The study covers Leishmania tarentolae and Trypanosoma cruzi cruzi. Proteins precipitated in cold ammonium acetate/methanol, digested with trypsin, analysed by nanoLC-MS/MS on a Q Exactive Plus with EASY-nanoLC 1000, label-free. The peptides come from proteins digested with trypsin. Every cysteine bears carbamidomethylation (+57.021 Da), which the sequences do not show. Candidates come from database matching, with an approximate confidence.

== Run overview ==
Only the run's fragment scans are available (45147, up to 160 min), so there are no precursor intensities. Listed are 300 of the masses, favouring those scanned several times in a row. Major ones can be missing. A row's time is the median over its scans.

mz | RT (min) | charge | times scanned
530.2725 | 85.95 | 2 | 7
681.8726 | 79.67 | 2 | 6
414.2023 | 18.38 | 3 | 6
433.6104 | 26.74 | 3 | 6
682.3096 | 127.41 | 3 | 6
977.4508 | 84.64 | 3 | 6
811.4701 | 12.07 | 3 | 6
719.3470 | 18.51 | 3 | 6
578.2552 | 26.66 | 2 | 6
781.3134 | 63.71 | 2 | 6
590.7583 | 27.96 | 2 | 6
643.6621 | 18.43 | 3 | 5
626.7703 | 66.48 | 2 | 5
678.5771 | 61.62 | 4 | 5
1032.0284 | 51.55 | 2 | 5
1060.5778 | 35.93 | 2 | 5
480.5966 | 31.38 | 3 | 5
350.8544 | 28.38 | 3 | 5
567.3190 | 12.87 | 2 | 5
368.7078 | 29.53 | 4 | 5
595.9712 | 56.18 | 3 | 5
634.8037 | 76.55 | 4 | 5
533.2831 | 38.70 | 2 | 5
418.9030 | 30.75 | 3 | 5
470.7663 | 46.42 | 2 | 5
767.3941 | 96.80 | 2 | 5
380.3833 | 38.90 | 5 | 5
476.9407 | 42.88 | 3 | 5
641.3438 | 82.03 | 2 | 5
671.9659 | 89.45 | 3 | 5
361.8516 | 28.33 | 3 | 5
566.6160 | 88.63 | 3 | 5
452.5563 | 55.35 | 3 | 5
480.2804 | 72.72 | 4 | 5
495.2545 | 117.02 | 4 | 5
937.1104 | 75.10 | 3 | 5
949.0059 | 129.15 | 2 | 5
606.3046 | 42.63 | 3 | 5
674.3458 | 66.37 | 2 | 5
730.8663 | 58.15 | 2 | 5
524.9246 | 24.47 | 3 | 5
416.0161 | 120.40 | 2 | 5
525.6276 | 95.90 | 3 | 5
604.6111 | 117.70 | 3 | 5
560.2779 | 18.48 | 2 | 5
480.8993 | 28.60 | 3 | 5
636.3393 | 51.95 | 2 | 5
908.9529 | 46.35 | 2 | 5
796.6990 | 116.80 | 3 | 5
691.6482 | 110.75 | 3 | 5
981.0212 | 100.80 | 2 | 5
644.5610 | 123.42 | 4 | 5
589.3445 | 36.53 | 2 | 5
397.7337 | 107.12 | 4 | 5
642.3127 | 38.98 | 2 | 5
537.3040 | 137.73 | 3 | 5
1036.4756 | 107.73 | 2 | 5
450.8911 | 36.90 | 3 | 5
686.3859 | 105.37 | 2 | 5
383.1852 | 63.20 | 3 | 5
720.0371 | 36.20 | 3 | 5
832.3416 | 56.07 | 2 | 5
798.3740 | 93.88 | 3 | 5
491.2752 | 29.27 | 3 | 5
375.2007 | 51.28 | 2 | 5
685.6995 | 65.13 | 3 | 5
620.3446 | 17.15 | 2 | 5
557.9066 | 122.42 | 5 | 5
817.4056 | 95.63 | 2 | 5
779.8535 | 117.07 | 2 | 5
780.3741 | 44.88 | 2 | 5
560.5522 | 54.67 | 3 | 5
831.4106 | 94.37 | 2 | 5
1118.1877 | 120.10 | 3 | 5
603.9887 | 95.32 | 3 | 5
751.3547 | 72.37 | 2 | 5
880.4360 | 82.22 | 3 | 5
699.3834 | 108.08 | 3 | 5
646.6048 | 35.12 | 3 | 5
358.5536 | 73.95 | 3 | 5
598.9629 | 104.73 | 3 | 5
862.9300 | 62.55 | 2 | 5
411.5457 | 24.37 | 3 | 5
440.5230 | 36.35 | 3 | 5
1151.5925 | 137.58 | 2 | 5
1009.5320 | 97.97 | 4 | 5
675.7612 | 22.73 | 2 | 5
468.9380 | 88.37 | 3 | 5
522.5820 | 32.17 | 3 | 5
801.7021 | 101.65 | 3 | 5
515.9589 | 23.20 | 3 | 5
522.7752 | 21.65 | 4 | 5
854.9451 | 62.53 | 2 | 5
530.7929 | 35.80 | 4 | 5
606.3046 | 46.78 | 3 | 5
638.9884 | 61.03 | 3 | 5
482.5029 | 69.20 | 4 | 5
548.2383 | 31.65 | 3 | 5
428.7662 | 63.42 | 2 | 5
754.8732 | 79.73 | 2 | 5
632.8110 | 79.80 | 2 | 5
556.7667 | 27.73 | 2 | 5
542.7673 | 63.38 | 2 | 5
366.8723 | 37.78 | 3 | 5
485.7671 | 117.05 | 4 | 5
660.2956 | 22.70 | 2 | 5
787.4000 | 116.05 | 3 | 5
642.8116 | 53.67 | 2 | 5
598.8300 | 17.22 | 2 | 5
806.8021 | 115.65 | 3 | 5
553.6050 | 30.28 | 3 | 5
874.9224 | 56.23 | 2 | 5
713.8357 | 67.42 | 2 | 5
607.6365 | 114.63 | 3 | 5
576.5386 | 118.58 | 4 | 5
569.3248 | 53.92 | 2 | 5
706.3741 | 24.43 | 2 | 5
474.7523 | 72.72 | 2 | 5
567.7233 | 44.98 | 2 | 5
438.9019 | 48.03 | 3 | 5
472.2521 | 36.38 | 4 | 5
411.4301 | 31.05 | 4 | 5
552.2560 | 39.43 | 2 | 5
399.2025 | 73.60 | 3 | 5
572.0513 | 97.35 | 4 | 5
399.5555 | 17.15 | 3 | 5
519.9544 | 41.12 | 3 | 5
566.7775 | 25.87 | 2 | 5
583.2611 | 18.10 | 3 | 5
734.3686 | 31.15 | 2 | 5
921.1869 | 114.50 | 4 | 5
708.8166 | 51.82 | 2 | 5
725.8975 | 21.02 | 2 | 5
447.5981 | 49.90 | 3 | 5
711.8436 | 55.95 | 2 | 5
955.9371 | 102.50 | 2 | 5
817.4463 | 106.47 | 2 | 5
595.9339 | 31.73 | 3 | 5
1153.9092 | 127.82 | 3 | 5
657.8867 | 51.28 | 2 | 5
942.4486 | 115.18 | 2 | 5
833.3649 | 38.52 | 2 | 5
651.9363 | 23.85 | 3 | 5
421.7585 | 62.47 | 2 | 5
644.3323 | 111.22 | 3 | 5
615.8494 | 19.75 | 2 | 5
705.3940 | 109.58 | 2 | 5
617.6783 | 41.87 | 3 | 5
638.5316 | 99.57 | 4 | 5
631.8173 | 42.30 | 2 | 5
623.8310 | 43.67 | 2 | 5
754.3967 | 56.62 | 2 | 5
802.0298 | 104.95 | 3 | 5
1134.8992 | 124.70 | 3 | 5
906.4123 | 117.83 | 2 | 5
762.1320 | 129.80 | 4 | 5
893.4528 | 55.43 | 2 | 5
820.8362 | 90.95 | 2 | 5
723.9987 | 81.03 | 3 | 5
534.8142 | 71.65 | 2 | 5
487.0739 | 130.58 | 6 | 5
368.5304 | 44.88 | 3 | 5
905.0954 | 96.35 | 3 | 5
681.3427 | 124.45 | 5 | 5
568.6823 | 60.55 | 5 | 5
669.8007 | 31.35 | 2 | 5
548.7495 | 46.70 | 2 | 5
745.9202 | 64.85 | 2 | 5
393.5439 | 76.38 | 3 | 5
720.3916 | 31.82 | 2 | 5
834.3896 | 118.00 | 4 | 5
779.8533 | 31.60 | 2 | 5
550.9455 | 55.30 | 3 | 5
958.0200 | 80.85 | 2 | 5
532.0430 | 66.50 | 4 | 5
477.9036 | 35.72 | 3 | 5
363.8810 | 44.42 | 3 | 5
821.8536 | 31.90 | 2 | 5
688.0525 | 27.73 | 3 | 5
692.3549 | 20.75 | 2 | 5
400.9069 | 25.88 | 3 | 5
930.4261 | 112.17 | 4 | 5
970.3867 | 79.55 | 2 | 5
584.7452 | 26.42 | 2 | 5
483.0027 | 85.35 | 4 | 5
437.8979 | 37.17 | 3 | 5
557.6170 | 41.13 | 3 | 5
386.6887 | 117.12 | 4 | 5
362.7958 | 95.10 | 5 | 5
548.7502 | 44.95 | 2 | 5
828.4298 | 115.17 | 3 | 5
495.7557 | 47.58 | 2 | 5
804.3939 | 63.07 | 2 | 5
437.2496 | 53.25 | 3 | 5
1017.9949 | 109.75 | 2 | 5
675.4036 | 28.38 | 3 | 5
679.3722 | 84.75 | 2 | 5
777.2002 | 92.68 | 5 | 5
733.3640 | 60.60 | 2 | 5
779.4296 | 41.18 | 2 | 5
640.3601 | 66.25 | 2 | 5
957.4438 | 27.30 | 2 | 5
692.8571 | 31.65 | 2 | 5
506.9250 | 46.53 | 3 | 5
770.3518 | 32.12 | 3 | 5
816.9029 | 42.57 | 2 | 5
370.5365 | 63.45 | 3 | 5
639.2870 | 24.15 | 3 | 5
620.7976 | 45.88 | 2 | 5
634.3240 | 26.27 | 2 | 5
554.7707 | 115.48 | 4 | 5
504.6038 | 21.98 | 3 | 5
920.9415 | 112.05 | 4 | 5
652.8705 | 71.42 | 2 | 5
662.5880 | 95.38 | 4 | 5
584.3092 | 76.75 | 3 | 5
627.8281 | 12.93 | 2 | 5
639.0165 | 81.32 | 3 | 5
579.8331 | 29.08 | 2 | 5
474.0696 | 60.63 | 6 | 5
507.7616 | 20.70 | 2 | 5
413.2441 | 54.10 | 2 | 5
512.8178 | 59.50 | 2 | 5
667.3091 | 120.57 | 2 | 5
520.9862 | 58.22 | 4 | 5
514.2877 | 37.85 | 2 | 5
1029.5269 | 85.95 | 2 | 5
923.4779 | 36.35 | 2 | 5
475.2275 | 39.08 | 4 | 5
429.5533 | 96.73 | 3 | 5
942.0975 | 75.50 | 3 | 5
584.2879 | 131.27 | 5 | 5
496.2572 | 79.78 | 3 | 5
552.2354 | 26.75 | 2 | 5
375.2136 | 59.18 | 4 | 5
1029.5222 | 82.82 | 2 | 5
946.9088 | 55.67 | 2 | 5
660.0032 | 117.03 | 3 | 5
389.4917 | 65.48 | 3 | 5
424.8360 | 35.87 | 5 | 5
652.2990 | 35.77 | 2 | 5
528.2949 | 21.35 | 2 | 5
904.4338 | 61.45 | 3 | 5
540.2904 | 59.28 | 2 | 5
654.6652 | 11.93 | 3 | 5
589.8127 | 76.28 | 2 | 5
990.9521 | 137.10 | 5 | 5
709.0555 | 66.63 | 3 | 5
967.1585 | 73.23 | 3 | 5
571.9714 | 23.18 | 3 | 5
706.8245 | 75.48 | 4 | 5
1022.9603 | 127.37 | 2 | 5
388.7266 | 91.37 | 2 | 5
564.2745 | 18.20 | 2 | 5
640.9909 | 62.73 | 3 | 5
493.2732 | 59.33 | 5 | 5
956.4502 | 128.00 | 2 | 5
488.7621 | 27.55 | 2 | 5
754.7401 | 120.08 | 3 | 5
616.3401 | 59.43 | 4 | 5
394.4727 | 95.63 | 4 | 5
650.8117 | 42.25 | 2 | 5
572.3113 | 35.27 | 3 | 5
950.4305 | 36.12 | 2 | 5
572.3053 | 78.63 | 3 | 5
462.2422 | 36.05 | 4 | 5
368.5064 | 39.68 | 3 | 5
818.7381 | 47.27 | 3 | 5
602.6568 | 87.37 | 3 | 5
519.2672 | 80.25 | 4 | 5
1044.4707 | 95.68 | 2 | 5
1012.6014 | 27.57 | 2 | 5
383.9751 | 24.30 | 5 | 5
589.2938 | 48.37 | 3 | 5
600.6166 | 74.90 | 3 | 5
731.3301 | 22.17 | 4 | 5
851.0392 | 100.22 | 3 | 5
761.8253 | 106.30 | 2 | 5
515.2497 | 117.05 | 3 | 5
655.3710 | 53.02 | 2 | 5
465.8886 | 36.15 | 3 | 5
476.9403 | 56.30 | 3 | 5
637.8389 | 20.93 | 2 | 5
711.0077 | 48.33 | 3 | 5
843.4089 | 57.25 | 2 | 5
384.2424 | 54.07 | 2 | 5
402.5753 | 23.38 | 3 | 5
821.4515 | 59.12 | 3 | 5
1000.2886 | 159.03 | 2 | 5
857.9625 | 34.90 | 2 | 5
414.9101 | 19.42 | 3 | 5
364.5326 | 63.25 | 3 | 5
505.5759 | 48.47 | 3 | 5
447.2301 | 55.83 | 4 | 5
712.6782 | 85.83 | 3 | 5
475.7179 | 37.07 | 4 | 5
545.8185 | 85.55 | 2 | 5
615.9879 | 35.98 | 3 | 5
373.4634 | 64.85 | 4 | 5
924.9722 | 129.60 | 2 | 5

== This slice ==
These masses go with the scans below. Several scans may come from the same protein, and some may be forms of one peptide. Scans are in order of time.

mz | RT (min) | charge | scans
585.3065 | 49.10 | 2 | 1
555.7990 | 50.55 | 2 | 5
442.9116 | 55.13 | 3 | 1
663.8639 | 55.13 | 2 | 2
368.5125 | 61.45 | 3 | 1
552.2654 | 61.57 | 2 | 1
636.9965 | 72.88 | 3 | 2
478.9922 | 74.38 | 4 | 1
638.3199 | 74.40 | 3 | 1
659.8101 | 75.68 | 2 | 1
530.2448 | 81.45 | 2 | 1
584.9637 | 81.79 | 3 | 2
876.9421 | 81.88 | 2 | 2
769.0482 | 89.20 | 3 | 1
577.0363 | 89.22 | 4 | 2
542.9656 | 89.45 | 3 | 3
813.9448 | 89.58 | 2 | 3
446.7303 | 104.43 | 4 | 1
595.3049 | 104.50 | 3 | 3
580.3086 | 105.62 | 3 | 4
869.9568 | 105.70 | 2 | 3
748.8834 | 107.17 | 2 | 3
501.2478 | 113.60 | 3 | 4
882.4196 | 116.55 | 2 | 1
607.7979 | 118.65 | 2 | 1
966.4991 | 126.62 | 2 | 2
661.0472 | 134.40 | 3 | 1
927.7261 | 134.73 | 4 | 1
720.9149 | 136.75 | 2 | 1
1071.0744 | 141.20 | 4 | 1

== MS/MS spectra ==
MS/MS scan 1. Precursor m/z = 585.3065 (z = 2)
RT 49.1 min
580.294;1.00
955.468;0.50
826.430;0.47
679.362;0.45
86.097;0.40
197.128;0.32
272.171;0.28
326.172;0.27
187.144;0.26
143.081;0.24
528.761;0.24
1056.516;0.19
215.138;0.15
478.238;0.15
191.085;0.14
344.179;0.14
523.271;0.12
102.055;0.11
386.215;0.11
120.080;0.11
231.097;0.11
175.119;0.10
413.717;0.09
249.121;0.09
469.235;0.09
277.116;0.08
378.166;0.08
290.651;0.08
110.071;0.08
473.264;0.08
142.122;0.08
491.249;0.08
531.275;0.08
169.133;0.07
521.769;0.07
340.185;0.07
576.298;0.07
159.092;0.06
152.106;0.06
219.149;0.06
Peak identities: y5 (580.294) | y8 (955.468) | y7 (826.430) | y6 (679.362) | Imm-L/I (86.097) | b2-H2O (197.128) | y2 (272.171) | b3-H2O (326.172) | a2 (187.144) | y9²⁺ (528.761) | y9 (1056.516) | b2 (215.138) | y8²⁺ (478.238) | b3 (344.179) | y4 (523.271) | Imm-E (102.055) | y3 (386.215) | Imm-F (120.080) | TE internal (231.097) | y1 (175.119) | y7²⁺ (413.717) | EF-CO internal (249.121) | y8-H2O²⁺ (469.235) | EF internal (277.116) | TEF internal (378.166) | y5²⁺ (290.651) | Imm-H (110.071) | b4 (491.249) | y6²⁺ (340.185) | p-H2O²⁺ (576.298)
Putative IDs:
1) LTEFVGHNPR - 99%
Protein: Trans-sialidase (C3747_268g35, A0A2V2VFM9, Trypanosoma cruzi)

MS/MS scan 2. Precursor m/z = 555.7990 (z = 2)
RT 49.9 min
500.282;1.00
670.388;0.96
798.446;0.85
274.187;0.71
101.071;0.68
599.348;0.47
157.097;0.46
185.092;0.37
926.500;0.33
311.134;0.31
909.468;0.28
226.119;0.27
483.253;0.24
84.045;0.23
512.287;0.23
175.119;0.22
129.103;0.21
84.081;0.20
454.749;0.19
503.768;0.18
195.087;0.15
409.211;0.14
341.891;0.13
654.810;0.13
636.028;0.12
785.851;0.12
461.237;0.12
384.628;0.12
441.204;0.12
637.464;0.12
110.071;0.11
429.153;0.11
Peak identities: y4 (500.282) | y6 (670.388) | y7 (798.446) | y2 (274.187) | Imm-Q (101.071) | y5 (599.348) | a2 (157.097) | b2 (185.092) | y8 (926.500) | y8-NH3 (909.468) | PQ internal (226.119) | y4-NH3 (483.253) | Imm-E-H2O (84.045) | y9²⁺ (512.287) | y1 (175.119) | y8-H2O²⁺ (454.749) | y9-NH3²⁺ (503.768) | b4 (441.204)
Putative IDs:
1) SPQQAVPEVR - 99%
Protein: Trans-sialidase (C3747_268g35, A0A2V2VFM9, Trypanosoma cruzi)

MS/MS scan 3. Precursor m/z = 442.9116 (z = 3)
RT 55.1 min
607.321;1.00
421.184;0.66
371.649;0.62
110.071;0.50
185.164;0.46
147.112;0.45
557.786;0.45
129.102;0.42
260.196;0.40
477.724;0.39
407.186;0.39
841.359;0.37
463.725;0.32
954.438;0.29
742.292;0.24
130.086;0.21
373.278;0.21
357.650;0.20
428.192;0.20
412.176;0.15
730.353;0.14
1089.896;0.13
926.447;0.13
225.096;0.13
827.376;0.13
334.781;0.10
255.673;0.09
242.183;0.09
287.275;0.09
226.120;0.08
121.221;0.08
Peak identities: y10²⁺ (607.321) | Imm-H (110.071) | a2 (185.164) | y1 (147.112) | y9²⁺ (557.786) | y1-H2O (129.102) | y2 (260.196) | b8²⁺ (477.724) | b8 (954.438) | y1-NH3 (130.086) | y3 (373.278) | b6 (730.353) | a8 (926.447) | SH internal (225.096) | y4²⁺ (255.673)
Putative IDs:
1) IVMRDDSHILK - 99%
Protein: Putative mitochondrial RNA binding complex 1 subunit (C3747_20g75, A0A2V2XAM2, Trypanosoma cruzi)

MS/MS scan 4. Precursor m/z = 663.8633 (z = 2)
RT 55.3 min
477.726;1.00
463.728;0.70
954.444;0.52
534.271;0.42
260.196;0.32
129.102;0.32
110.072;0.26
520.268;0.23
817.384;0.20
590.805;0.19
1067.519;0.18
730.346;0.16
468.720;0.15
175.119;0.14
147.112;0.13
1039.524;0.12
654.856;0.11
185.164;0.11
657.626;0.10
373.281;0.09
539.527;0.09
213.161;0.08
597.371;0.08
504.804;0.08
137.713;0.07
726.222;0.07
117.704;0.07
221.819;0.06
The same neutral mass as scan 3, at another charge and at about the same time. The peaks in common include scan 3's b6, b8, b8²⁺, y1, y2 and y3.
Peak identities: b8²⁺ (477.726) | b8 (954.444) | b9²⁺ (534.271) | y2 (260.196) | y1-H2O (129.102) | Imm-H (110.072) | b7 (817.384) | b10²⁺ (590.805) | b9 (1067.519) | b6 (730.346) | b8-H2O²⁺ (468.720) | y1 (147.112) | p-H2O²⁺ (654.856) | a2 (185.164) | y3 (373.281) | b2 (213.161) | y5 (597.371)
Putative IDs:
1) IVMRDDSHILK - 99%
Protein: Putative mitochondrial RNA binding complex 1 subunit (C3747_20g75, A0A2V2XAM2, Trypanosoma cruzi)

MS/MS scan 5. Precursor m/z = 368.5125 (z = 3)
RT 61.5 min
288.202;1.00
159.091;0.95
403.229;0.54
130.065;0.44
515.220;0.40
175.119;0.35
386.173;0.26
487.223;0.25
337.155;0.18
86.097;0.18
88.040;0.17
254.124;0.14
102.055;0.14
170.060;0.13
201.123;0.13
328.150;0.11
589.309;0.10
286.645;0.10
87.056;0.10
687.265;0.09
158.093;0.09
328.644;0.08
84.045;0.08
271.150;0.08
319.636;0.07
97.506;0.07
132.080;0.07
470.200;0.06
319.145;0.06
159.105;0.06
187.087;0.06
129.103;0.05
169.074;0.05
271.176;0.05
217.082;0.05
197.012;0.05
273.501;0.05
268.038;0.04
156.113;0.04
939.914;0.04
Peak identities: y2 (288.202) | Imm-W (159.091) | y3 (403.229) | b4 (515.220) | y1 (175.119) | b3 (386.173) | a4 (487.223) | Imm-L/I (86.097) | Imm-D (88.040) | b2-NH3 (254.124) | Imm-E (102.055) | y4 (589.309) | y4-NH3²⁺ (286.645) | a1 (87.056) | y1-NH3 (158.093) | Imm-E-H2O (84.045) | b2 (271.150) | y2-NH3 (271.176)
Putative IDs:
1) NRDEWDLR - 99%
Protein: Trans-sialidase (C3747_268g35, A0A2V2VFM9, Trypanosoma cruzi)

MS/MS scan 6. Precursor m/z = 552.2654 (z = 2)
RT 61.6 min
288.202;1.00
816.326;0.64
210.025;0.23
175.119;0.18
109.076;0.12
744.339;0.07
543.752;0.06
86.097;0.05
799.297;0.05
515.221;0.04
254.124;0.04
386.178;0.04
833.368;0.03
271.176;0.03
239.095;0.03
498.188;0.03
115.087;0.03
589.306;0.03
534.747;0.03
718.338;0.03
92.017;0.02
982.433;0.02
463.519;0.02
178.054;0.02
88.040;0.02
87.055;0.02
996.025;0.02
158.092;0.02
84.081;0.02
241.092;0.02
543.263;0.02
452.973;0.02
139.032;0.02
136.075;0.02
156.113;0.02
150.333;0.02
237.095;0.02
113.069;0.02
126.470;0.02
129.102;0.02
The same neutral mass as scan 5, in a different charge state and at about the same time. Recurring here: that scan's b3, b4, y1, y2 and y4.
Peak identities: y2 (288.202) | b6 (816.326) | y1 (175.119) | p-NH3²⁺ (543.752) | Imm-L/I (86.097) | b6-NH3 (799.297) | b4 (515.221) | b2-NH3 (254.124) | b3 (386.178) | y6 (833.368) | y2-NH3 (271.176) | b4-NH3 (498.188) | y4 (589.306) | Imm-D (88.040) | a1 (87.055) | y1-NH3 (158.092) | p-H2O²⁺ (543.263)
Putative IDs:
1) NRDEWDLR - 99%
Protein: Trans-sialidase (C3747_268g35, A0A2V2VFM9, Trypanosoma cruzi)

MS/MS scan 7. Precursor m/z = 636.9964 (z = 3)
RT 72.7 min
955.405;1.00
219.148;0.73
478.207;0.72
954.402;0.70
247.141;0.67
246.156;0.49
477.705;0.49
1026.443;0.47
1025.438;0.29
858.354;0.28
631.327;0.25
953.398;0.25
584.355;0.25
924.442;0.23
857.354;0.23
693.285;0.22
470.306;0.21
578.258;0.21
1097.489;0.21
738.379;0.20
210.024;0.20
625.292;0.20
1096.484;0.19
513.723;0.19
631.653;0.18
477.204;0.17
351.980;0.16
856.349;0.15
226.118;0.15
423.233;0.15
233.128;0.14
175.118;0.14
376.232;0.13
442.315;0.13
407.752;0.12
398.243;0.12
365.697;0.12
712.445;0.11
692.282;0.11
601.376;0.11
Peak identities: p-NH3³⁺ (631.327) | b5 (584.355) | y8 (924.442) | b4 (470.306) | y10+i (1097.489) | y6 (738.379) | y5 (625.292) | y10 (1096.484) | y3 (423.233) | y1 (175.118) | a4 (442.315) | b7-H2O²⁺ (398.243) | b6 (712.445)
Putative IDs:
1) RTVINKTGDGELSDFTR - 99%
Protein: Putative mitochondrial RNA binding complex 1 subunit (C3747_20g75, A0A2V2XAM2, Trypanosoma cruzi)

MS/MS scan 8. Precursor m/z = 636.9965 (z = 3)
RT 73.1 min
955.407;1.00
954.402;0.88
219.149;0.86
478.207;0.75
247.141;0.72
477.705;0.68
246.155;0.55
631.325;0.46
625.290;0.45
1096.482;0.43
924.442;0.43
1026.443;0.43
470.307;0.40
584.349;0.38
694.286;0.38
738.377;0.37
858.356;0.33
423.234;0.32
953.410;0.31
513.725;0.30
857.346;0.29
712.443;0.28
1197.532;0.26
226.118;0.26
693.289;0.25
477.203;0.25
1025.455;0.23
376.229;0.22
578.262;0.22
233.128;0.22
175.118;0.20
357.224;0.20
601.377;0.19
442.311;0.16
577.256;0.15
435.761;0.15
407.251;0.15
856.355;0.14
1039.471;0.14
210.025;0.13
Same precursor as scan 7 and at about the same time. The peaks in common include that scan's b5, b6, y1, y3, y5, y6, y8 and y10.
Peak identities: p-NH3³⁺ (631.325) | y5 (625.290) | y10 (1096.482) | y8 (924.442) | b4 (470.307) | b5 (584.349) | y6 (738.377) | y3 (423.234) | b6 (712.443) | y11 (1197.532) | y1 (175.118) | b3 (357.224) | a4 (442.311) | b8²⁺ (435.761) | b7²⁺ (407.251) | y9 (1039.471)
Putative IDs:
1) RTVINKTGDGELSDFTR - 99%
Protein: Putative mitochondrial RNA binding complex 1 subunit (C3747_20g75, A0A2V2XAM2, Trypanosoma cruzi)

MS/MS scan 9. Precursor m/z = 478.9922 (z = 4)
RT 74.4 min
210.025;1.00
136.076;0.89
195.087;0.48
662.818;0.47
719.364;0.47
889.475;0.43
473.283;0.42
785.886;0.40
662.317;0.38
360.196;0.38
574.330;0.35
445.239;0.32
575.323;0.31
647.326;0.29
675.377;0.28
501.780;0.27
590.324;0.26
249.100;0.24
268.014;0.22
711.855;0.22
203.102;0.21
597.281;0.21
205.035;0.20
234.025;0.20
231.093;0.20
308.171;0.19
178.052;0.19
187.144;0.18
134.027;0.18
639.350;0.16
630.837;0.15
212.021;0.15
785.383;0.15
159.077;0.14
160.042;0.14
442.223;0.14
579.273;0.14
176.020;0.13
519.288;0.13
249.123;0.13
Peak identities: b12²⁺+i (662.818) | b12²⁺ (662.317) | y5 (647.326) | b5 (590.324) | y12²⁺ (711.855) | a2 (187.144) | y13²⁺ (785.383)
Putative IDs:
1) LTEFVGHNPRN[Deamidated]GTQWR - 50%
2) LTEFVGHN[Deamidated]PRNGTQWR - 5%
Protein: Trans-sialidase (C3747_268g35, A0A2V2VFM9, Trypanosoma cruzi), if the peptide is right

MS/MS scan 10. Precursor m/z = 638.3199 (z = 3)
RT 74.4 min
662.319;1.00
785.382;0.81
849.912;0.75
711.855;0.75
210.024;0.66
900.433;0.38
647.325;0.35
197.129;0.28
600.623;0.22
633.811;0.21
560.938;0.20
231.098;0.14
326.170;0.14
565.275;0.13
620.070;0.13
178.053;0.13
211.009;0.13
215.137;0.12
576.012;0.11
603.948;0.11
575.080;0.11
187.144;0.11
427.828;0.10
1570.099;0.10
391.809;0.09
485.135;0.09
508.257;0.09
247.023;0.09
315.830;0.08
Compared with scan 1, the neutral mass is about 743.34 Da heavier. Recurring here: that scan's b2. Shifted by that mass, divided by the ion's charge: scan 1's y6²⁺ to 711.855 (y12²⁺ here), y7²⁺ to 785.382 (y13²⁺ here), y8²⁺ to 849.912 (y14²⁺ here), y9²⁺ to 900.433 (y15²⁺ here).
Peak identities: b12²⁺ (662.319) | y13²⁺ (785.382) | y14²⁺ (849.912) | y12²⁺ (711.855) | y15²⁺ (900.433) | y5 (647.325) | b2-H2O (197.129) | y15³⁺ (600.623) | b11²⁺ (633.811) | TE internal (231.098) | b3-H2O (326.170) | y9²⁺ (565.275) | b2 (215.137) | a2 (187.144) | y8²⁺ (508.257)
Putative IDs:
1) LTEFVGHNPRN[Deamidated]GTQWR - 98%
Protein: Trans-sialidase (C3747_268g35, A0A2V2VFM9, Trypanosoma cruzi)

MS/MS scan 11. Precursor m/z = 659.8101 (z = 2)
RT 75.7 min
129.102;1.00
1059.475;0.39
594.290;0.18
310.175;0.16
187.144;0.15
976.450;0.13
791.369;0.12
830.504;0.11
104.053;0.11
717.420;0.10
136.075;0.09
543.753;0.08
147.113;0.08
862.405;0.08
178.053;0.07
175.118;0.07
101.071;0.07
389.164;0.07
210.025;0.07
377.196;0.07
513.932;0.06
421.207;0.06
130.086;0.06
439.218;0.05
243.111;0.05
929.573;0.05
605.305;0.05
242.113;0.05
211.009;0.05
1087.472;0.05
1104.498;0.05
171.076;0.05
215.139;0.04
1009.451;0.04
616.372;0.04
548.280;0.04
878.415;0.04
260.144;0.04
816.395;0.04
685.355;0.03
Peak identities: y1-H2O (129.102) | y9 (1059.475) | y10²⁺ (594.290) | y2 (310.175) | Imm-M (104.053) | Imm-Y (136.075) | y1 (147.113) | y3-H2O (421.207) | y1-NH3 (130.086) | y3 (439.218) | b5-H2O²⁺ (243.111) | b9 (1009.451) | b2 (260.144) | y6 (816.395) | y5 (685.355)
Putative IDs:
1) MKGGEMFVEYK - 99%
Protein: Trans-sialidase (C3747_268g35, A0A2V2VFM9, Trypanosoma cruzi)
Probable co-eluting peptide: TLQNAGELDMAR/2 at m/z 659.83, with y1 (175.118) | b2 (215.139) | y3 (377.196) | y5 (605.305) | y7 (791.369) | y8 (862.405) | y9 (976.450)

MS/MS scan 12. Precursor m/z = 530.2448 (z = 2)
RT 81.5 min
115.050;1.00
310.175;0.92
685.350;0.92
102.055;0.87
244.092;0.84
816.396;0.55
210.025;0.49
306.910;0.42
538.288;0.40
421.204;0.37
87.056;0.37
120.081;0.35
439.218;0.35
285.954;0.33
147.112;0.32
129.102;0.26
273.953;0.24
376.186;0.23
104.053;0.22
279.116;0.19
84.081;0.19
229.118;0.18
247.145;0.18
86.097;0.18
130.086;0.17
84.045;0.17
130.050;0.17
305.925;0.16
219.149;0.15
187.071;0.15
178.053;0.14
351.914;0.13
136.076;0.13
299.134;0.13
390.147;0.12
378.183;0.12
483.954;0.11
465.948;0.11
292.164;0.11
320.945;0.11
Compared with scan 11, the neutral mass is about 259.13 Da lighter. Recurring here: that scan's y1, y2, y3, y5 and y6.
Peak identities: b2 (115.050) | y2 (310.175) | y5 (685.350) | Imm-E (102.055) | b3 (244.092) | y6 (816.396) | y4 (538.288) | y3-H2O (421.204) | a2 (87.056) | Imm-F (120.081) | y3 (439.218) | y1 (147.112) | y1-H2O (129.102) | FVE internal (376.186) | Imm-M (104.053) | MF internal (279.116) | Imm-K-NH3 (84.081) | VE internal (229.118) | FV internal (247.145) | y1-NH3 (130.086) | Imm-E-H2O (84.045) | FV-CO internal (219.149) | GE internal (187.071) | Imm-Y (136.076) | MFV internal (378.183) | y2-H2O (292.164)
Putative IDs:
1) GGEMFVEYK - 99%
Protein: Trans-sialidase (C3747_268g35, A0A2V2VFM9, Trypanosoma cruzi)

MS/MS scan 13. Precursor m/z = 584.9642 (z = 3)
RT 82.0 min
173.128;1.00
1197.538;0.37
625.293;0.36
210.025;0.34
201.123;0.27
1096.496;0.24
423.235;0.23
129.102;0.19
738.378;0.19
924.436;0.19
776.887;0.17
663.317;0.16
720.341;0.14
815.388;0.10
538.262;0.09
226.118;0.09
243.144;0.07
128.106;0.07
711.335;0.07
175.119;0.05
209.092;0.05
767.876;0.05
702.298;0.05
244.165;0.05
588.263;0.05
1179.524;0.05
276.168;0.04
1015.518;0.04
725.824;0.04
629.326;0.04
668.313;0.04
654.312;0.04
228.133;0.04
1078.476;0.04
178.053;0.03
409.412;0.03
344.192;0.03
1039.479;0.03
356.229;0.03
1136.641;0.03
Relative to scan 7, this peptide measures about 156.10 Da lighter. Recurring here: that scan's y1, y3, y5, y6, y8 and y10.
Peak identities: a2 (173.128) | y11 (1197.538) | y5 (625.293) | b2 (201.123) | y10 (1096.496) | y3 (423.235) | y6 (738.378) | y8 (924.436) | y14²⁺ (776.887) | y12²⁺ (663.317) | y13²⁺ (720.341) | y4 (538.262) | NK internal (243.144) | y13-H2O²⁺ (711.335) | y1 (175.119) | y14-H2O²⁺ (767.876) | y11-H2O (1179.524) | y2 (276.168) | b10 (1015.518) | y12-H2O²⁺ (654.312) | IN internal (228.133) | y10-H2O (1078.476) | NKT internal (344.192) | y9 (1039.479) | INK internal (356.229)
Putative IDs:
1) TVINKTGDGELSDFTR - 99%
Protein: Putative mitochondrial RNA binding complex 1 subunit (C3747_20g75, A0A2V2XAM2, Trypanosoma cruzi)

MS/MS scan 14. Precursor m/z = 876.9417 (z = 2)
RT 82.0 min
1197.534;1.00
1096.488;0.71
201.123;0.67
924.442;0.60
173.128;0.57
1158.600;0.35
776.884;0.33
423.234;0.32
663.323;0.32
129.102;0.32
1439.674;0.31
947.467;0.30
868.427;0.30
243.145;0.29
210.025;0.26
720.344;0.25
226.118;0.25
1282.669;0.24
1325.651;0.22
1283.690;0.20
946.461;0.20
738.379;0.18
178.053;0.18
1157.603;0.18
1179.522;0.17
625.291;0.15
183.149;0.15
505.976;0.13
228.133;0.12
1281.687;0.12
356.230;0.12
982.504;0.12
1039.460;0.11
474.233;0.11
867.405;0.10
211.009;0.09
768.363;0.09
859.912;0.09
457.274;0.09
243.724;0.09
Same neutral mass as scan 13, in a different charge state and at about the same time. Recurring here: scan 13's y6, y8, y9, y10, y11, y12²⁺, y13²⁺ and y14²⁺.
Peak identities: y11 (1197.534) | y10 (1096.488) | b2 (201.123) | y8 (924.442) | a2 (173.128) | y14²⁺ (776.884) | y3 (423.234) | y12²⁺ (663.323) | y13 (1439.674) | p-NH3²⁺ (868.427) | NK internal (243.145) | y13²⁺ (720.344) | y12 (1325.651) | y6 (738.379) | y11-H2O (1179.522) | y5 (625.291) | IN internal (228.133) | INK internal (356.230) | y9 (1039.460) | y7 (867.405) | y14-NH3²⁺ (768.363) | INKT internal (457.274)
Putative IDs:
1) TVINKTGDGELSDFTR - 99%
Protein: Putative mitochondrial RNA binding complex 1 subunit (C3747_20g75, A0A2V2XAM2, Trypanosoma cruzi)

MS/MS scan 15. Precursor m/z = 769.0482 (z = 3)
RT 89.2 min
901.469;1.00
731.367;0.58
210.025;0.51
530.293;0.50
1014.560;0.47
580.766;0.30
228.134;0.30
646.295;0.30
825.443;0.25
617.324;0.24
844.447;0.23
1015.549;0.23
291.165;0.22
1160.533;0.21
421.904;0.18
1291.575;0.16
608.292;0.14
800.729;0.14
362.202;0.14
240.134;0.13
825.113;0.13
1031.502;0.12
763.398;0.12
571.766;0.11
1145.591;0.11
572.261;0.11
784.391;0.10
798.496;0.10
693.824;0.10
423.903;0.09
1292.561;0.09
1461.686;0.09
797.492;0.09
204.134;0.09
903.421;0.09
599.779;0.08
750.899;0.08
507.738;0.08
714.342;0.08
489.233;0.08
Peak identities: y10 (901.469) | y8 (731.367) | y6 (530.293) | y11 (1014.560) | b9²⁺ (580.766) | IN internal (228.134) | b10²⁺ (646.295) | y7 (617.324) | y9 (844.447) | y3 (291.165) | b9 (1160.533) | b10 (1291.575) | y4 (362.202) | b2-H2O (240.134) | b8 (1031.502) | b9-H2O²⁺ (571.766) | y12 (1145.591) | b9-NH3²⁺ (572.261) | b11-H2O²⁺ (693.824) | b12 (1461.686) | y2 (204.134) | b7 (903.421) | b8-NH3²⁺ (507.738) | y8-NH3 (714.342)
Putative IDs:
1) EKQRETMQEMLGINSPAASGK - 99%
Protein: Putative mitochondrial RNA binding complex 1 subunit (C3747_20g75, A0A2V2XAM2, Trypanosoma cruzi)

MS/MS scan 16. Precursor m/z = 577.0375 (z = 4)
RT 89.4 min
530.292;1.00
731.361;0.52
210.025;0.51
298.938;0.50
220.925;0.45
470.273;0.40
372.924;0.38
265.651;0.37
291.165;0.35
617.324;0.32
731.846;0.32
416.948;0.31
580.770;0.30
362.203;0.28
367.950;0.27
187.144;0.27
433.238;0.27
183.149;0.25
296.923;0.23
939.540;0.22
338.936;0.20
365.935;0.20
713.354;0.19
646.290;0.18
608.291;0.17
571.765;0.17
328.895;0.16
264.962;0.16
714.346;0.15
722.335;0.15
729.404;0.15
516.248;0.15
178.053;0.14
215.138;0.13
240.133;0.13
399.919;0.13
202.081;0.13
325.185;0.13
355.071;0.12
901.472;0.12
The same neutral mass as scan 15, in a different charge state and at about the same time. Shared peaks include that scan's b9²⁺, b10²⁺, y3, y4, y6, y7, y8 and y10.
Peak identities: y6 (530.292) | y8 (731.361) | y6²⁺ (265.651) | y3 (291.165) | y7 (617.324) | b9²⁺ (580.770) | y4 (362.203) | y5 (433.238) | y8-H2O (713.354) | b10²⁺ (646.290) | b9-H2O²⁺ (571.765) | y8-NH3 (714.346) | b12-H2O²⁺ (722.335) | b8²⁺ (516.248) | b2-H2O (240.133) | NS internal (202.081) | y10 (901.472)
Putative IDs:
1) EKQRETMQEMLGINSPAASGK - 99%
Protein: Putative mitochondrial RNA binding complex 1 subunit (C3747_20g75, A0A2V2XAM2, Trypanosoma cruzi)

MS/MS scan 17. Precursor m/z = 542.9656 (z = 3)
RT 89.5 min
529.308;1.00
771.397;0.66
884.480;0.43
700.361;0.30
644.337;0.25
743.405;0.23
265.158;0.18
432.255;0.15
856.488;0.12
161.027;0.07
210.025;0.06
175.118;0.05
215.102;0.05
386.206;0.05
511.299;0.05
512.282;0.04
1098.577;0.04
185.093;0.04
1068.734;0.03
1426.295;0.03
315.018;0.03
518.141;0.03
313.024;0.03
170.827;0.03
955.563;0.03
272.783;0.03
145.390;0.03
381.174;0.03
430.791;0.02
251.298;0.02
Peak identities: y5 (529.308) | b7 (771.397) | b8 (884.480) | b6 (700.361) | y6 (644.337) | y7 (743.405) | y5²⁺ (265.158) | y4 (432.255) | y8 (856.488) | y1 (175.118) | VD internal (215.102) | b7²⁺ (386.206) | y5-H2O (511.299) | y5-NH3 (512.282) | b10 (1098.577) | PS internal (185.093)
Putative IDs:
1) SIRVEDAIVDPSVAR - 99%
Protein: Trans-sialidase (C3747_268g35, A0A2V2VFM9, Trypanosoma cruzi)

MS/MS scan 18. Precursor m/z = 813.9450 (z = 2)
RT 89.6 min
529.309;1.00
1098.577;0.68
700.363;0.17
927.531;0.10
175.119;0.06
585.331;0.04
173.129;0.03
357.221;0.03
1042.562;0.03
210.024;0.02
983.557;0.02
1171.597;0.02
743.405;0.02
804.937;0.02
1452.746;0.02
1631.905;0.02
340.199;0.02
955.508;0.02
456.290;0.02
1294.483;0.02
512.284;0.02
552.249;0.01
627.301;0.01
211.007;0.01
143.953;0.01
The same neutral mass as scan 17, in a different charge state and at about the same time. Shared peaks include scan 17's b6, b10, y1, y5 and y7.
Peak identities: y5 (529.309) | b10 (1098.577) | b6 (700.363) | y9 (927.531) | y1 (175.119) | b5 (585.331) | a2 (173.129) | b3 (357.221) | y10 (1042.562) | b9 (983.557) | y11 (1171.597) | y7 (743.405) | p-H2O²⁺ (804.937) | b14 (1452.746) | b3-NH3 (340.199) | b4 (456.290) | y5-NH3 (512.284) | y6-NH3 (627.301)
Putative IDs:
1) SIRVEDAIVDPSVAR - 99%
Protein: Trans-sialidase (C3747_268g35, A0A2V2VFM9, Trypanosoma cruzi)

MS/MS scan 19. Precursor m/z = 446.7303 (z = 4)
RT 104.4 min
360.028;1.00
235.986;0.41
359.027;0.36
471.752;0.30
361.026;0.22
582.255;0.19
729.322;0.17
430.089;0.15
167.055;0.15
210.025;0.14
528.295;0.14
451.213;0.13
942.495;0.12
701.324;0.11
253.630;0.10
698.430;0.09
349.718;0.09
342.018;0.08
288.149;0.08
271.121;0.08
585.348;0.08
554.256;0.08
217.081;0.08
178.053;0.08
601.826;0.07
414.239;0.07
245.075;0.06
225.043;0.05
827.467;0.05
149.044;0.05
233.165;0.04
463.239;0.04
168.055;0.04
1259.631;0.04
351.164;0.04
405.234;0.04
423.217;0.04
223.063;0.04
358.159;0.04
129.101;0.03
Peak identities: y8²⁺ (471.752) | b4 (582.255) | b5 (729.322) | y9²⁺ (528.295) | b3 (451.213) | y8 (942.495) | a5 (701.324) | y6 (698.430) | y6²⁺ (349.718) | b2 (288.149) | b2-NH3 (271.121) | y5 (585.348) | a4 (554.256) | y10²⁺ (601.826) | y7²⁺ (414.239) | y7 (827.467) | y8-NH3²⁺ (463.239) | y7-H2O²⁺ (405.234) | a3 (423.217) | IDE internal (358.159) | y1-H2O (129.101)
Putative IDs:
1) MRYMFIDELQRGPK - 99%
Protein: Trans-sialidase (C3747_268g35, A0A2V2VFM9, Trypanosoma cruzi)

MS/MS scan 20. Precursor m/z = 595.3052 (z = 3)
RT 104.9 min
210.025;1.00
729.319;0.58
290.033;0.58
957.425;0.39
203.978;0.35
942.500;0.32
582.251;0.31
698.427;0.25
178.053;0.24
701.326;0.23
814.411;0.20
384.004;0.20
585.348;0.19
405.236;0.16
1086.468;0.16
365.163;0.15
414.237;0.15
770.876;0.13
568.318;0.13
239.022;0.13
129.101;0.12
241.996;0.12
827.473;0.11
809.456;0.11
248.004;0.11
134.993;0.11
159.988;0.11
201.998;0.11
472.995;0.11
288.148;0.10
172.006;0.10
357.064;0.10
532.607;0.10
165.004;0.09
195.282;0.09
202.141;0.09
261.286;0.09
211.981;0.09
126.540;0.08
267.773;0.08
The same neutral mass as scan 19, at another charge and at about the same time. Recurring here: that scan's b2, b4, b5, y5, y6, y7, y7²⁺ and y8.
Peak identities: b5 (729.319) | b7 (957.425) | y8 (942.500) | b4 (582.251) | y6 (698.427) | a5 (701.326) | y5 (585.348) | y7-H2O²⁺ (405.236) | b8 (1086.468) | b5²⁺ (365.163) | y7²⁺ (414.237) | b12²⁺ (770.876) | y5-NH3 (568.318) | y1-H2O (129.101) | y7 (827.473) | y7-H2O (809.456) | b2 (288.148)
Putative IDs:
1) MRYMFIDELQRGPK - 99%
Protein: Trans-sialidase (C3747_268g35, A0A2V2VFM9, Trypanosoma cruzi)

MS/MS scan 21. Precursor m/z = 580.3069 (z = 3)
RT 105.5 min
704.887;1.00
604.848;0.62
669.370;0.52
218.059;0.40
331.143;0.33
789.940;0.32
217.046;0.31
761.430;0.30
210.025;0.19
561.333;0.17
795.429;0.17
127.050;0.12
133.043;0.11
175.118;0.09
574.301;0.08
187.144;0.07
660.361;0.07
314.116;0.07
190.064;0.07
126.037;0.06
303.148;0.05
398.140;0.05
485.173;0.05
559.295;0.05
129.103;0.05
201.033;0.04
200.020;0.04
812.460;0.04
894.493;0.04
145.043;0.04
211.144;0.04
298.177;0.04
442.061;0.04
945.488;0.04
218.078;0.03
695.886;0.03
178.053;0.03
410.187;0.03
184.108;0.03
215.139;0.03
Peak identities: y12²⁺ (704.887) | y10²⁺ (604.848) | y11²⁺ (669.370) | b2 (218.059) | b3 (331.143) | y14²⁺ (789.940) | y13²⁺ (761.430) | y9²⁺ (561.333) | y6-NH3 (795.429) | a1 (133.043) | y1 (175.118) | p-H2O³⁺ (574.301) | y11-H2O²⁺ (660.361) | a2 (190.064) | a3 (303.148) | y4 (559.295) | y7-NH3 (894.493) | PL internal (211.144) | SPL internal (298.177) | y12-H2O²⁺ (695.886)
Putative IDs:
1) CGLAESPLVPRPWTR - 99%
Protein: Trans-sialidase (C3747_268g35, A0A2V2VFM9, Trypanosoma cruzi)

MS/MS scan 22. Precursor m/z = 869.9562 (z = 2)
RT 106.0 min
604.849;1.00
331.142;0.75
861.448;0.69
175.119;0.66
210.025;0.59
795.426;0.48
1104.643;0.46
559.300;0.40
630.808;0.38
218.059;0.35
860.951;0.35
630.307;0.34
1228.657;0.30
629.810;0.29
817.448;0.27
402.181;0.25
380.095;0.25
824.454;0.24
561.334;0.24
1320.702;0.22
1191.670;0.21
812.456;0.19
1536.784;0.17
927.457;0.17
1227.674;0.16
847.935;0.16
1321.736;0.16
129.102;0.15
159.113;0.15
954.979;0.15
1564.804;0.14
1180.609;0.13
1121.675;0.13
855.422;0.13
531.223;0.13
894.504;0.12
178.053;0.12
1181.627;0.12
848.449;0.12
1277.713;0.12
Same neutral mass as scan 21, at another charge. The peaks in common include that scan's b2, b3, y1, y4, y9²⁺ and y10²⁺.
Peak identities: y10²⁺ (604.849) | b3 (331.142) | p-NH3²⁺ (861.448) | y1 (175.119) | y6-NH3 (795.426) | y9-NH3 (1104.643) | y4 (559.300) | b2 (218.059) | p-H2O²⁺ (860.951) | b4 (402.181) | y9²⁺ (561.334) | y11-NH3 (1320.702) | y10-NH3 (1191.670) | y6 (812.456) | b9 (927.457) | b14 (1564.804) | b11 (1180.609) | y9 (1121.675) | b5 (531.223) | y7-NH3 (894.504)
Putative IDs:
1) CGLAESPLVPRPWTR - 99%
Protein: Trans-sialidase (C3747_268g35, A0A2V2VFM9, Trypanosoma cruzi)

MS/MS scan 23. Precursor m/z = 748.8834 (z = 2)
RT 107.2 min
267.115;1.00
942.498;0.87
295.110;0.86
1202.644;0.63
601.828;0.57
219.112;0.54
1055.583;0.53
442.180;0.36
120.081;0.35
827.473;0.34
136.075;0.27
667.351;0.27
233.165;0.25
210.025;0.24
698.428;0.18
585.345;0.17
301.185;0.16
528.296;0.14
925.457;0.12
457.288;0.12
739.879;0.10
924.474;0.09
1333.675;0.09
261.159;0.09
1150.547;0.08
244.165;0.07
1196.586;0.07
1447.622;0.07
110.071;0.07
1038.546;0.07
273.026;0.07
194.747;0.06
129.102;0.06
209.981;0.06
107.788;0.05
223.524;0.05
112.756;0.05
Against scan 19, the neutral mass is about 287.14 Da lighter. Shared peaks include scan 19's y5, y6, y7, y8, y9²⁺ and y10²⁺. Moved by the same mass: that scan's b4 to 295.110 (b2 here), b5 to 442.180 (b3 here).
Peak identities: a2 (267.115) | y8 (942.498) | b2 (295.110) | y10 (1202.644) | y10²⁺ (601.828) | y9 (1055.583) | b3 (442.180) | Imm-F (120.081) | y7 (827.473) | Imm-Y (136.075) | y11²⁺ (667.351) | FI-CO internal (233.165) | y6 (698.428) | y5 (585.345) | y3 (301.185) | y9²⁺ (528.296) | y4 (457.288) | p-H2O²⁺ (739.879) | y11 (1333.675) | FI internal (261.159) | y2 (244.165) | b9 (1196.586) | y9-NH3 (1038.546) | y1-H2O (129.102)
Putative IDs:
1) YMFIDELQRGPK - 99%
Protein: Trans-sialidase (C3747_268g35, A0A2V2VFM9, Trypanosoma cruzi)

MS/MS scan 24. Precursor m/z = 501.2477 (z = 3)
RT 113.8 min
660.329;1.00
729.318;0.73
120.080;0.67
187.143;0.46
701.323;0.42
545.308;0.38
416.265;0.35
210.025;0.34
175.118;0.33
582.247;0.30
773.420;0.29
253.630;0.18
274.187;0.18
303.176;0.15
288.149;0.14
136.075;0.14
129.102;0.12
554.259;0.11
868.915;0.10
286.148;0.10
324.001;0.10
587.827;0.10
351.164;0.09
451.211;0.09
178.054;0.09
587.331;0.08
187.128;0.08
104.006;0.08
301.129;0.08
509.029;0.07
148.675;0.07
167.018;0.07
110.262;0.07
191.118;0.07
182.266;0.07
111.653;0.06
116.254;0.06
Against scan 19, the neutral mass is about 282.17 Da lighter. The peaks in common include that scan's b2, b3, b4 and b5. Shifted by that mass: that scan's y5 to 303.176 (y2 here), y6 to 416.265 (y3 here), y7 to 545.308 (y4 here), y8 to 660.329 (y5 here).
Peak identities: y5 (660.329) | b5 (729.318) | Imm-F (120.080) | a5 (701.323) | y4 (545.308) | y3 (416.265) | y1 (175.118) | b4 (582.247) | y6 (773.420) | y2 (303.176) | b2 (288.149) | Imm-Y (136.075) | a4 (554.259) | y2-NH3 (286.148) | b3 (451.211)
Putative IDs:
1) MRYMFIDELQR - 99%
Protein: Trans-sialidase (C3747_268g35, A0A2V2VFM9, Trypanosoma cruzi)

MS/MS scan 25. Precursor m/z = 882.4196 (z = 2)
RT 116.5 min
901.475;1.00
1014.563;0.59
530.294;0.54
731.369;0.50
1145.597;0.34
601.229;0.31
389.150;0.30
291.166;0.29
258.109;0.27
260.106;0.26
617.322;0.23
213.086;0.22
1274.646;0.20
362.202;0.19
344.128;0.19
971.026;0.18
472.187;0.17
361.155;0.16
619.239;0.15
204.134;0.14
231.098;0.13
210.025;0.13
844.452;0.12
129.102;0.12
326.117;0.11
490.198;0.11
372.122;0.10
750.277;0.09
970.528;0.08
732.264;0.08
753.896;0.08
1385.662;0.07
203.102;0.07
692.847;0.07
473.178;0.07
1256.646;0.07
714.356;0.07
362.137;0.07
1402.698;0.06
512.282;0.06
Compared with scan 16, this peptide measures about 541.30 Da lighter. Shared peaks include scan 16's y3, y4, y6, y7, y8 and y10.
Peak identities: y10 (901.475) | y11 (1014.563) | y6 (530.294) | y8 (731.369) | y12 (1145.597) | b5-H2O (601.229) | MQE internal (389.150) | y3 (291.166) | QE internal (258.109) | MQ internal (260.106) | y7 (617.322) | b2-H2O (213.086) | y13 (1274.646) | y4 (362.202) | b3-H2O (344.128) | b4-H2O (472.187) | TMQ internal (361.155) | b5 (619.239) | y2 (204.134) | b2 (231.098) | y9 (844.452) | y1-H2O (129.102) | b4 (490.198) | b6 (750.277) | b6-H2O (732.264) | y14-NH3 (1385.662) | a2 (203.102) | y14-H2O²⁺ (692.847) | b3 (362.137) | y14 (1402.698) | y6-H2O (512.282)
Putative IDs:
1) ETMQEMLGINSPAASGK - 99%
Protein: Putative mitochondrial RNA binding complex 1 subunit (C3747_20g75, A0A2V2XAM2, Trypanosoma cruzi)

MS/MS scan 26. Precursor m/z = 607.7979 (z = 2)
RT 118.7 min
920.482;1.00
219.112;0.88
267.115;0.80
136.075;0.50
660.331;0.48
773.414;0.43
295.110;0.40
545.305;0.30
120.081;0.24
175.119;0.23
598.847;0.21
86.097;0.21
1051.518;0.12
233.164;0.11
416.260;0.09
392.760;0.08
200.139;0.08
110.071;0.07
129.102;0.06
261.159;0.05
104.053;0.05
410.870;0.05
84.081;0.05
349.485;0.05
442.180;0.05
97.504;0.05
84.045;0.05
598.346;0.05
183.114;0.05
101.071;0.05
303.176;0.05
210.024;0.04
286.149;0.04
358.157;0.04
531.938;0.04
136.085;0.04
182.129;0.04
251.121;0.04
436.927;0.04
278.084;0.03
Against scan 23, the neutral mass is about 282.17 Da lighter. Recurring here: that scan's b2 and b3. Shifted by that mass: that scan's y4 to 175.119 (y1 here), y5 to 303.176 (y2 here), y6 to 416.260 (y3 here), y7 to 545.305 (y4 here), y8 to 660.331 (y5 here).
Peak identities: y7 (920.482) | a2 (267.115) | Imm-Y (136.075) | y5 (660.331) | y6 (773.414) | b2 (295.110) | y4 (545.305) | Imm-F (120.081) | y1 (175.119) | Imm-L/I (86.097) | y8 (1051.518) | FI-CO internal (233.164) | y3 (416.260) | FI internal (261.159) | Imm-M (104.053) | b3 (442.180) | Imm-E-H2O (84.045) | Imm-Q (101.071) | y2 (303.176) | y2-NH3 (286.149)
Putative IDs:
1) YMFIDELQR - 99%
Protein: Trans-sialidase (C3747_268g35, A0A2V2VFM9, Trypanosoma cruzi)

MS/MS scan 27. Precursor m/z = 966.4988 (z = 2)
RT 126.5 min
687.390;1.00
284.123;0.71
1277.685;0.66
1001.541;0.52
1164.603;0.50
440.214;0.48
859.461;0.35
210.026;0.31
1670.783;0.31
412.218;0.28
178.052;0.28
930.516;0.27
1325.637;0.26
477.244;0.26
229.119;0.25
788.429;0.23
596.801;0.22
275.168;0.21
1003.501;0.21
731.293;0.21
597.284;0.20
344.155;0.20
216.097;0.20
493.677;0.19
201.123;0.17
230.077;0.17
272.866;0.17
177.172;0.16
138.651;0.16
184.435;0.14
Peak identities: y6 (687.390) | PAD internal (284.123) | y12 (1277.685) | y10 (1001.541) | y11 (1164.603) | PADGV internal (440.214) | y8 (859.461) | y9 (930.516) | b14-NH3 (1325.637) | y4 (477.244) | y7 (788.429) | y2 (275.168) | b2 (216.097)
Putative IDs:
1) TNPADGVLYAAATPLAMQK - 99%
Protein: Putative mitochondrial RNA binding complex 1 subunit (C3747_20g75, A0A2V2XAM2, Trypanosoma cruzi)

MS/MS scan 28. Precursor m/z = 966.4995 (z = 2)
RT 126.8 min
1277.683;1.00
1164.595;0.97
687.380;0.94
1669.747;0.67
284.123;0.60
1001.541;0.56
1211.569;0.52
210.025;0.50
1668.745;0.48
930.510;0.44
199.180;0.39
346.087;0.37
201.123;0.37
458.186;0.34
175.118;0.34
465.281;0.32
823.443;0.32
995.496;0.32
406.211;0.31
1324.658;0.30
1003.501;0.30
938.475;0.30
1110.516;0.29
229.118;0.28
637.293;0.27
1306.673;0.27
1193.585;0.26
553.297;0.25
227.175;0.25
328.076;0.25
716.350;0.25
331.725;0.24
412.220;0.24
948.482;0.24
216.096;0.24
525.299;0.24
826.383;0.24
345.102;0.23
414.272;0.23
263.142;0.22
The same precursor as scan 27 and at about the same time. Recurring here: that scan's b2, y6, y9, y10, y11 and y12.
Peak identities: y12 (1277.683) | y11 (1164.595) | y6 (687.380) | PAD internal (284.123) | y10 (1001.541) | y9 (930.510) | y3 (406.211) | b14-H2O (1324.658) | b7-H2O (637.293) | PADGVL internal (553.297) | b2 (216.096)
Putative IDs:
1) TNPADGVLYAAATPLAMQK - 90%
Protein: Putative mitochondrial RNA binding complex 1 subunit (C3747_20g75, A0A2V2XAM2, Trypanosoma cruzi)

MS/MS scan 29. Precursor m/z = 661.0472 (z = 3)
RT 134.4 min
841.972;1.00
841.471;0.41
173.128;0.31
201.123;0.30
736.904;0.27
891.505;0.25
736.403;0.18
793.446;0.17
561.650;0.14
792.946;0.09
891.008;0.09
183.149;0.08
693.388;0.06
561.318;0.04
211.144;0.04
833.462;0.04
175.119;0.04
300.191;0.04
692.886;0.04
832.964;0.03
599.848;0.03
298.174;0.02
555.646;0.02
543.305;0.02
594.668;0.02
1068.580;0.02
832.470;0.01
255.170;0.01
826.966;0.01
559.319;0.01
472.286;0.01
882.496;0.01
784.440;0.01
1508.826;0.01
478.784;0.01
Peak identities: y14²⁺ (841.471) | a2 (173.128) | b2 (201.123) | y12²⁺+i (736.904) | y12²⁺ (736.403) | y13²⁺ (792.946) | y15²⁺ (891.008) | PL-CO internal (183.149) | y14³⁺ (561.318) | PL internal (211.144) | y14-NH3²⁺+i (833.462) | y1 (175.119) | b3 (300.191) | y11²⁺ (692.886) | y14-NH3²⁺ (832.964) | y10²⁺ (599.848) | PLS internal (298.174) | y9²⁺ (543.305) | y9-NH3 (1068.580) | y14-H2O²⁺ (832.470) | y5 (559.319) | y4 (472.286) | y15-NH3²⁺ (882.496) | y8²⁺ (478.784)
Putative IDs:
1) TVVPLSWLEQLRSPSLR - 99%
Protein: Trans-sialidase (C3747_268g35, A0A2V2VFM9, Trypanosoma cruzi)

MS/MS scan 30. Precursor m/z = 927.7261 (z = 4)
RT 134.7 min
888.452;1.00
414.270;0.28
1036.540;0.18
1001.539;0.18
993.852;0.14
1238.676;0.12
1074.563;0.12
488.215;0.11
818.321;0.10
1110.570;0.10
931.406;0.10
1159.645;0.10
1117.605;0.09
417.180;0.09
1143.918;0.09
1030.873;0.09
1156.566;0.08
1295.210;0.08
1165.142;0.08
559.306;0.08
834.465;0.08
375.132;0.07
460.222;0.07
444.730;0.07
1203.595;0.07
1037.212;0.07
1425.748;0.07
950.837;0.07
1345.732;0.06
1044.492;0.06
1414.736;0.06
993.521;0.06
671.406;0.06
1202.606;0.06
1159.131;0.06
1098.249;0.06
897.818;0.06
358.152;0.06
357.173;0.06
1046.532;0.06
Peak identities: y8 (888.452) | y27³⁺ (1036.540) | y9 (1001.539) | y26³⁺+i (993.852) | y22²⁺ (1238.676) | b5 (488.215) | b4 (417.180) | y23²⁺ (1295.210) | y21²⁺ (1165.142) | GMDA internal (375.132) | a5 (460.222) | y8²⁺ (444.730) | y25²⁺ (1425.748) | y25³⁺ (950.837) | y24²⁺ (1345.732) | y26³⁺ (993.521)
Putative IDs:
1) LGMDAIEQCTLFSELRPGGLLYNKLPSSQNVTR - 90%
Protein: Trans-sialidase (C3747_268g35, A0A2V2VFM9, Trypanosoma cruzi)

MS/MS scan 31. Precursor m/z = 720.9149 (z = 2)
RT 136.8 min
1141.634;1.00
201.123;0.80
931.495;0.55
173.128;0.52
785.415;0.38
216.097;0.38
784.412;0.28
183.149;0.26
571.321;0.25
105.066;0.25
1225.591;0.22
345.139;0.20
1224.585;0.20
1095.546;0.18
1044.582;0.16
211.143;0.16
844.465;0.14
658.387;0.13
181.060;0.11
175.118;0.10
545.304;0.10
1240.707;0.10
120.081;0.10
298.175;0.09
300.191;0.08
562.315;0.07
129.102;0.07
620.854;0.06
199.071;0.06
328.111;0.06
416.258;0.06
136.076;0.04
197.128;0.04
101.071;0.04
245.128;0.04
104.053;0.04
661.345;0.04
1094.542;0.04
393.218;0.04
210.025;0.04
Against scan 29, the neutral mass is about 540.30 Da lighter. Shared peaks include that scan's b2, b3 and y1. Moved by the same mass, divided by the ion's charge: scan 29's y14²⁺ to 571.321 (y9²⁺ here), y15²⁺ to 620.854 (y10²⁺ here).
Peak identities: y9 (1141.634) | b2 (201.123) | y7 (931.495) | a2 (173.128) | PL-CO internal (183.149) | y9²⁺ (571.321) | y8 (1044.582) | PL internal (211.143) | y6 (844.465) | y5 (658.387) | y1 (175.118) | y4 (545.304) | y10 (1240.707) | PLS internal (298.175) | b3 (300.191) | y9-H2O²⁺ (562.315) | y10²⁺ (620.854) | y3 (416.258) | VP internal (197.128) | Imm-Q (101.071)
Putative IDs:
1) TVVPLSWLEQLR - 99%
Protein: Trans-sialidase (C3747_268g35, A0A2V2VFM9, Trypanosoma cruzi)

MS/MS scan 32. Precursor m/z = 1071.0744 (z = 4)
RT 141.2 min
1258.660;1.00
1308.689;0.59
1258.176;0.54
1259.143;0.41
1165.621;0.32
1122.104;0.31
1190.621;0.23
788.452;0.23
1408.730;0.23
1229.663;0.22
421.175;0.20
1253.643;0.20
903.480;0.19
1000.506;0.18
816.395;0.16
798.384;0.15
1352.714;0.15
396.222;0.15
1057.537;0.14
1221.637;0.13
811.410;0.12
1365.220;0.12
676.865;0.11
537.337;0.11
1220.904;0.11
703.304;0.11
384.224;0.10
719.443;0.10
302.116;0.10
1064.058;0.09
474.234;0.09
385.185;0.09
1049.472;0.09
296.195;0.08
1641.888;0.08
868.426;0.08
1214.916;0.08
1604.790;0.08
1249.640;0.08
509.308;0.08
Peak identities: y23²⁺ (1308.689) | y22²⁺ (1258.176) | y20²⁺ (1165.621) | y19²⁺ (1122.104) | y6 (788.452) | y25²⁺ (1408.730) | y21²⁺ (1229.663) | b4 (421.175) | b13 (1253.643) | y7 (903.480) | b10 (1000.506) | b8 (816.395) | b8-H2O (798.384) | b14 (1352.714) | PNAI internal (396.222) | b11 (1057.537) | y13²⁺ (811.410) | y24²⁺ (1365.220) | b7 (703.304) | b3-H2O (302.116) | y18-NH3²⁺ (1064.058) | PVV internal (296.195) | y14²⁺ (868.426) | y13-NH3 (1604.790) | y22-NH3²⁺ (1249.640) | PNAIL internal (509.308)
Putative IDs:
1) STMTPNAILAGPVVLSITGQSVPVVLNPYFVPDDTWGIRR - 90%
Protein: Trans-sialidase (C3747_268g35, A0A2V2VFM9, Trypanosoma cruzi)

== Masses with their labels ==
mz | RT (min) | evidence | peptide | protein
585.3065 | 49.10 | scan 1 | LTEFVGHNPR | Trans-sialidase (A0A2V2VFM9)
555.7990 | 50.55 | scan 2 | SPQQAVPEVR | Trans-sialidase (A0A2V2VFM9)
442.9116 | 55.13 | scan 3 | IVMRDDSHILK | Putative mitochondrial RNA binding complex 1 subunit (A0A2V2XAM2)
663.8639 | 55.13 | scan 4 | IVMRDDSHILK | Putative mitochondrial RNA binding complex 1 subunit (A0A2V2XAM2)
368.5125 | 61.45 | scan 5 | NRDEWDLR | Trans-sialidase (A0A2V2VFM9)
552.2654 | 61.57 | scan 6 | NRDEWDLR | Trans-sialidase (A0A2V2VFM9)
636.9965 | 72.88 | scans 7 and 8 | RTVINKTGDGELSDFTR | Putative mitochondrial RNA binding complex 1 subunit (A0A2V2XAM2)
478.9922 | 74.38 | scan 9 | LTEFVGHNPRN[Deamidated]GTQWR (uncertain) | Trans-sialidase (A0A2V2VFM9), if the peptide is right
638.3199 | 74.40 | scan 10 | LTEFVGHNPRN[Deamidated]GTQWR | Trans-sialidase (A0A2V2VFM9)
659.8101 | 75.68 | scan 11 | MKGGEMFVEYK | Trans-sialidase (A0A2V2VFM9)
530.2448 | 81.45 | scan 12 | GGEMFVEYK | Trans-sialidase (A0A2V2VFM9)
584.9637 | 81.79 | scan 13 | TVINKTGDGELSDFTR | Putative mitochondrial RNA binding complex 1 subunit (A0A2V2XAM2)
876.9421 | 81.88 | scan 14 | TVINKTGDGELSDFTR | Putative mitochondrial RNA binding complex 1 subunit (A0A2V2XAM2)
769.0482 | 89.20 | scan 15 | EKQRETMQEMLGINSPAASGK | Putative mitochondrial RNA binding complex 1 subunit (A0A2V2XAM2)
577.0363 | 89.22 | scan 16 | EKQRETMQEMLGINSPAASGK | Putative mitochondrial RNA binding complex 1 subunit (A0A2V2XAM2)
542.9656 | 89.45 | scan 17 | SIRVEDAIVDPSVAR | Trans-sialidase (A0A2V2VFM9)
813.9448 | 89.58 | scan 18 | SIRVEDAIVDPSVAR | Trans-sialidase (A0A2V2VFM9)
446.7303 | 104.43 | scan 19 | MRYMFIDELQRGPK | Trans-sialidase (A0A2V2VFM9)
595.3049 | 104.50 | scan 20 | MRYMFIDELQRGPK | Trans-sialidase (A0A2V2VFM9)
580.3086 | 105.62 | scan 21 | CGLAESPLVPRPWTR | Trans-sialidase (A0A2V2VFM9)
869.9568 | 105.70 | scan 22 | CGLAESPLVPRPWTR | Trans-sialidase (A0A2V2VFM9)
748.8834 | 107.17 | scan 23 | YMFIDELQRGPK | Trans-sialidase (A0A2V2VFM9)
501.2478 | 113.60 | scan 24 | MRYMFIDELQR | Trans-sialidase (A0A2V2VFM9)
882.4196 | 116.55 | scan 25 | ETMQEMLGINSPAASGK | Putative mitochondrial RNA binding complex 1 subunit (A0A2V2XAM2)
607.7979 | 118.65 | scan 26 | YMFIDELQR | Trans-sialidase (A0A2V2VFM9)
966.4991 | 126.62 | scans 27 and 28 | TNPADGVLYAAATPLAMQK | Putative mitochondrial RNA binding complex 1 subunit (A0A2V2XAM2)
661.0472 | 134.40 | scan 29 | TVVPLSWLEQLRSPSLR | Trans-sialidase (A0A2V2VFM9)
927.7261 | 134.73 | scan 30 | LGMDAIEQCTLFSELRPGGLLYNKLPSSQNVTR | Trans-sialidase (A0A2V2VFM9)
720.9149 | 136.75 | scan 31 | TVVPLSWLEQLR | Trans-sialidase (A0A2V2VFM9)
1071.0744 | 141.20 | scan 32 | STMTPNAILAGPVVLSITGQSVPVVLNPYFVPDDTWGIRR | Trans-sialidase (A0A2V2VFM9)

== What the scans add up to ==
- Scans 1, 2, 5, 6, 10, 11, 12, 17, 18, 19, 20, 21, 22, 23, 24, 26, 29, 30, 31 and 32: 16 peptides of Trans-sialidase (C3747_268g35, A0A2V2VFM9, Trypanosoma cruzi). These scans cover residues 12-22, 31-62, 94-174, 189-233 and 268-277 of its 283 residues. Scan 9 may belong here too.
- Scans 3, 4, 7, 8, 13, 14, 15, 16, 25, 27 and 28: 6 peptides of Putative mitochondrial RNA binding complex 1 subunit (C3747_20g75, A0A2V2XAM2, Trypanosoma cruzi). These scans cover residues 95-122, 173-191 and 196-216 of its 301 residues.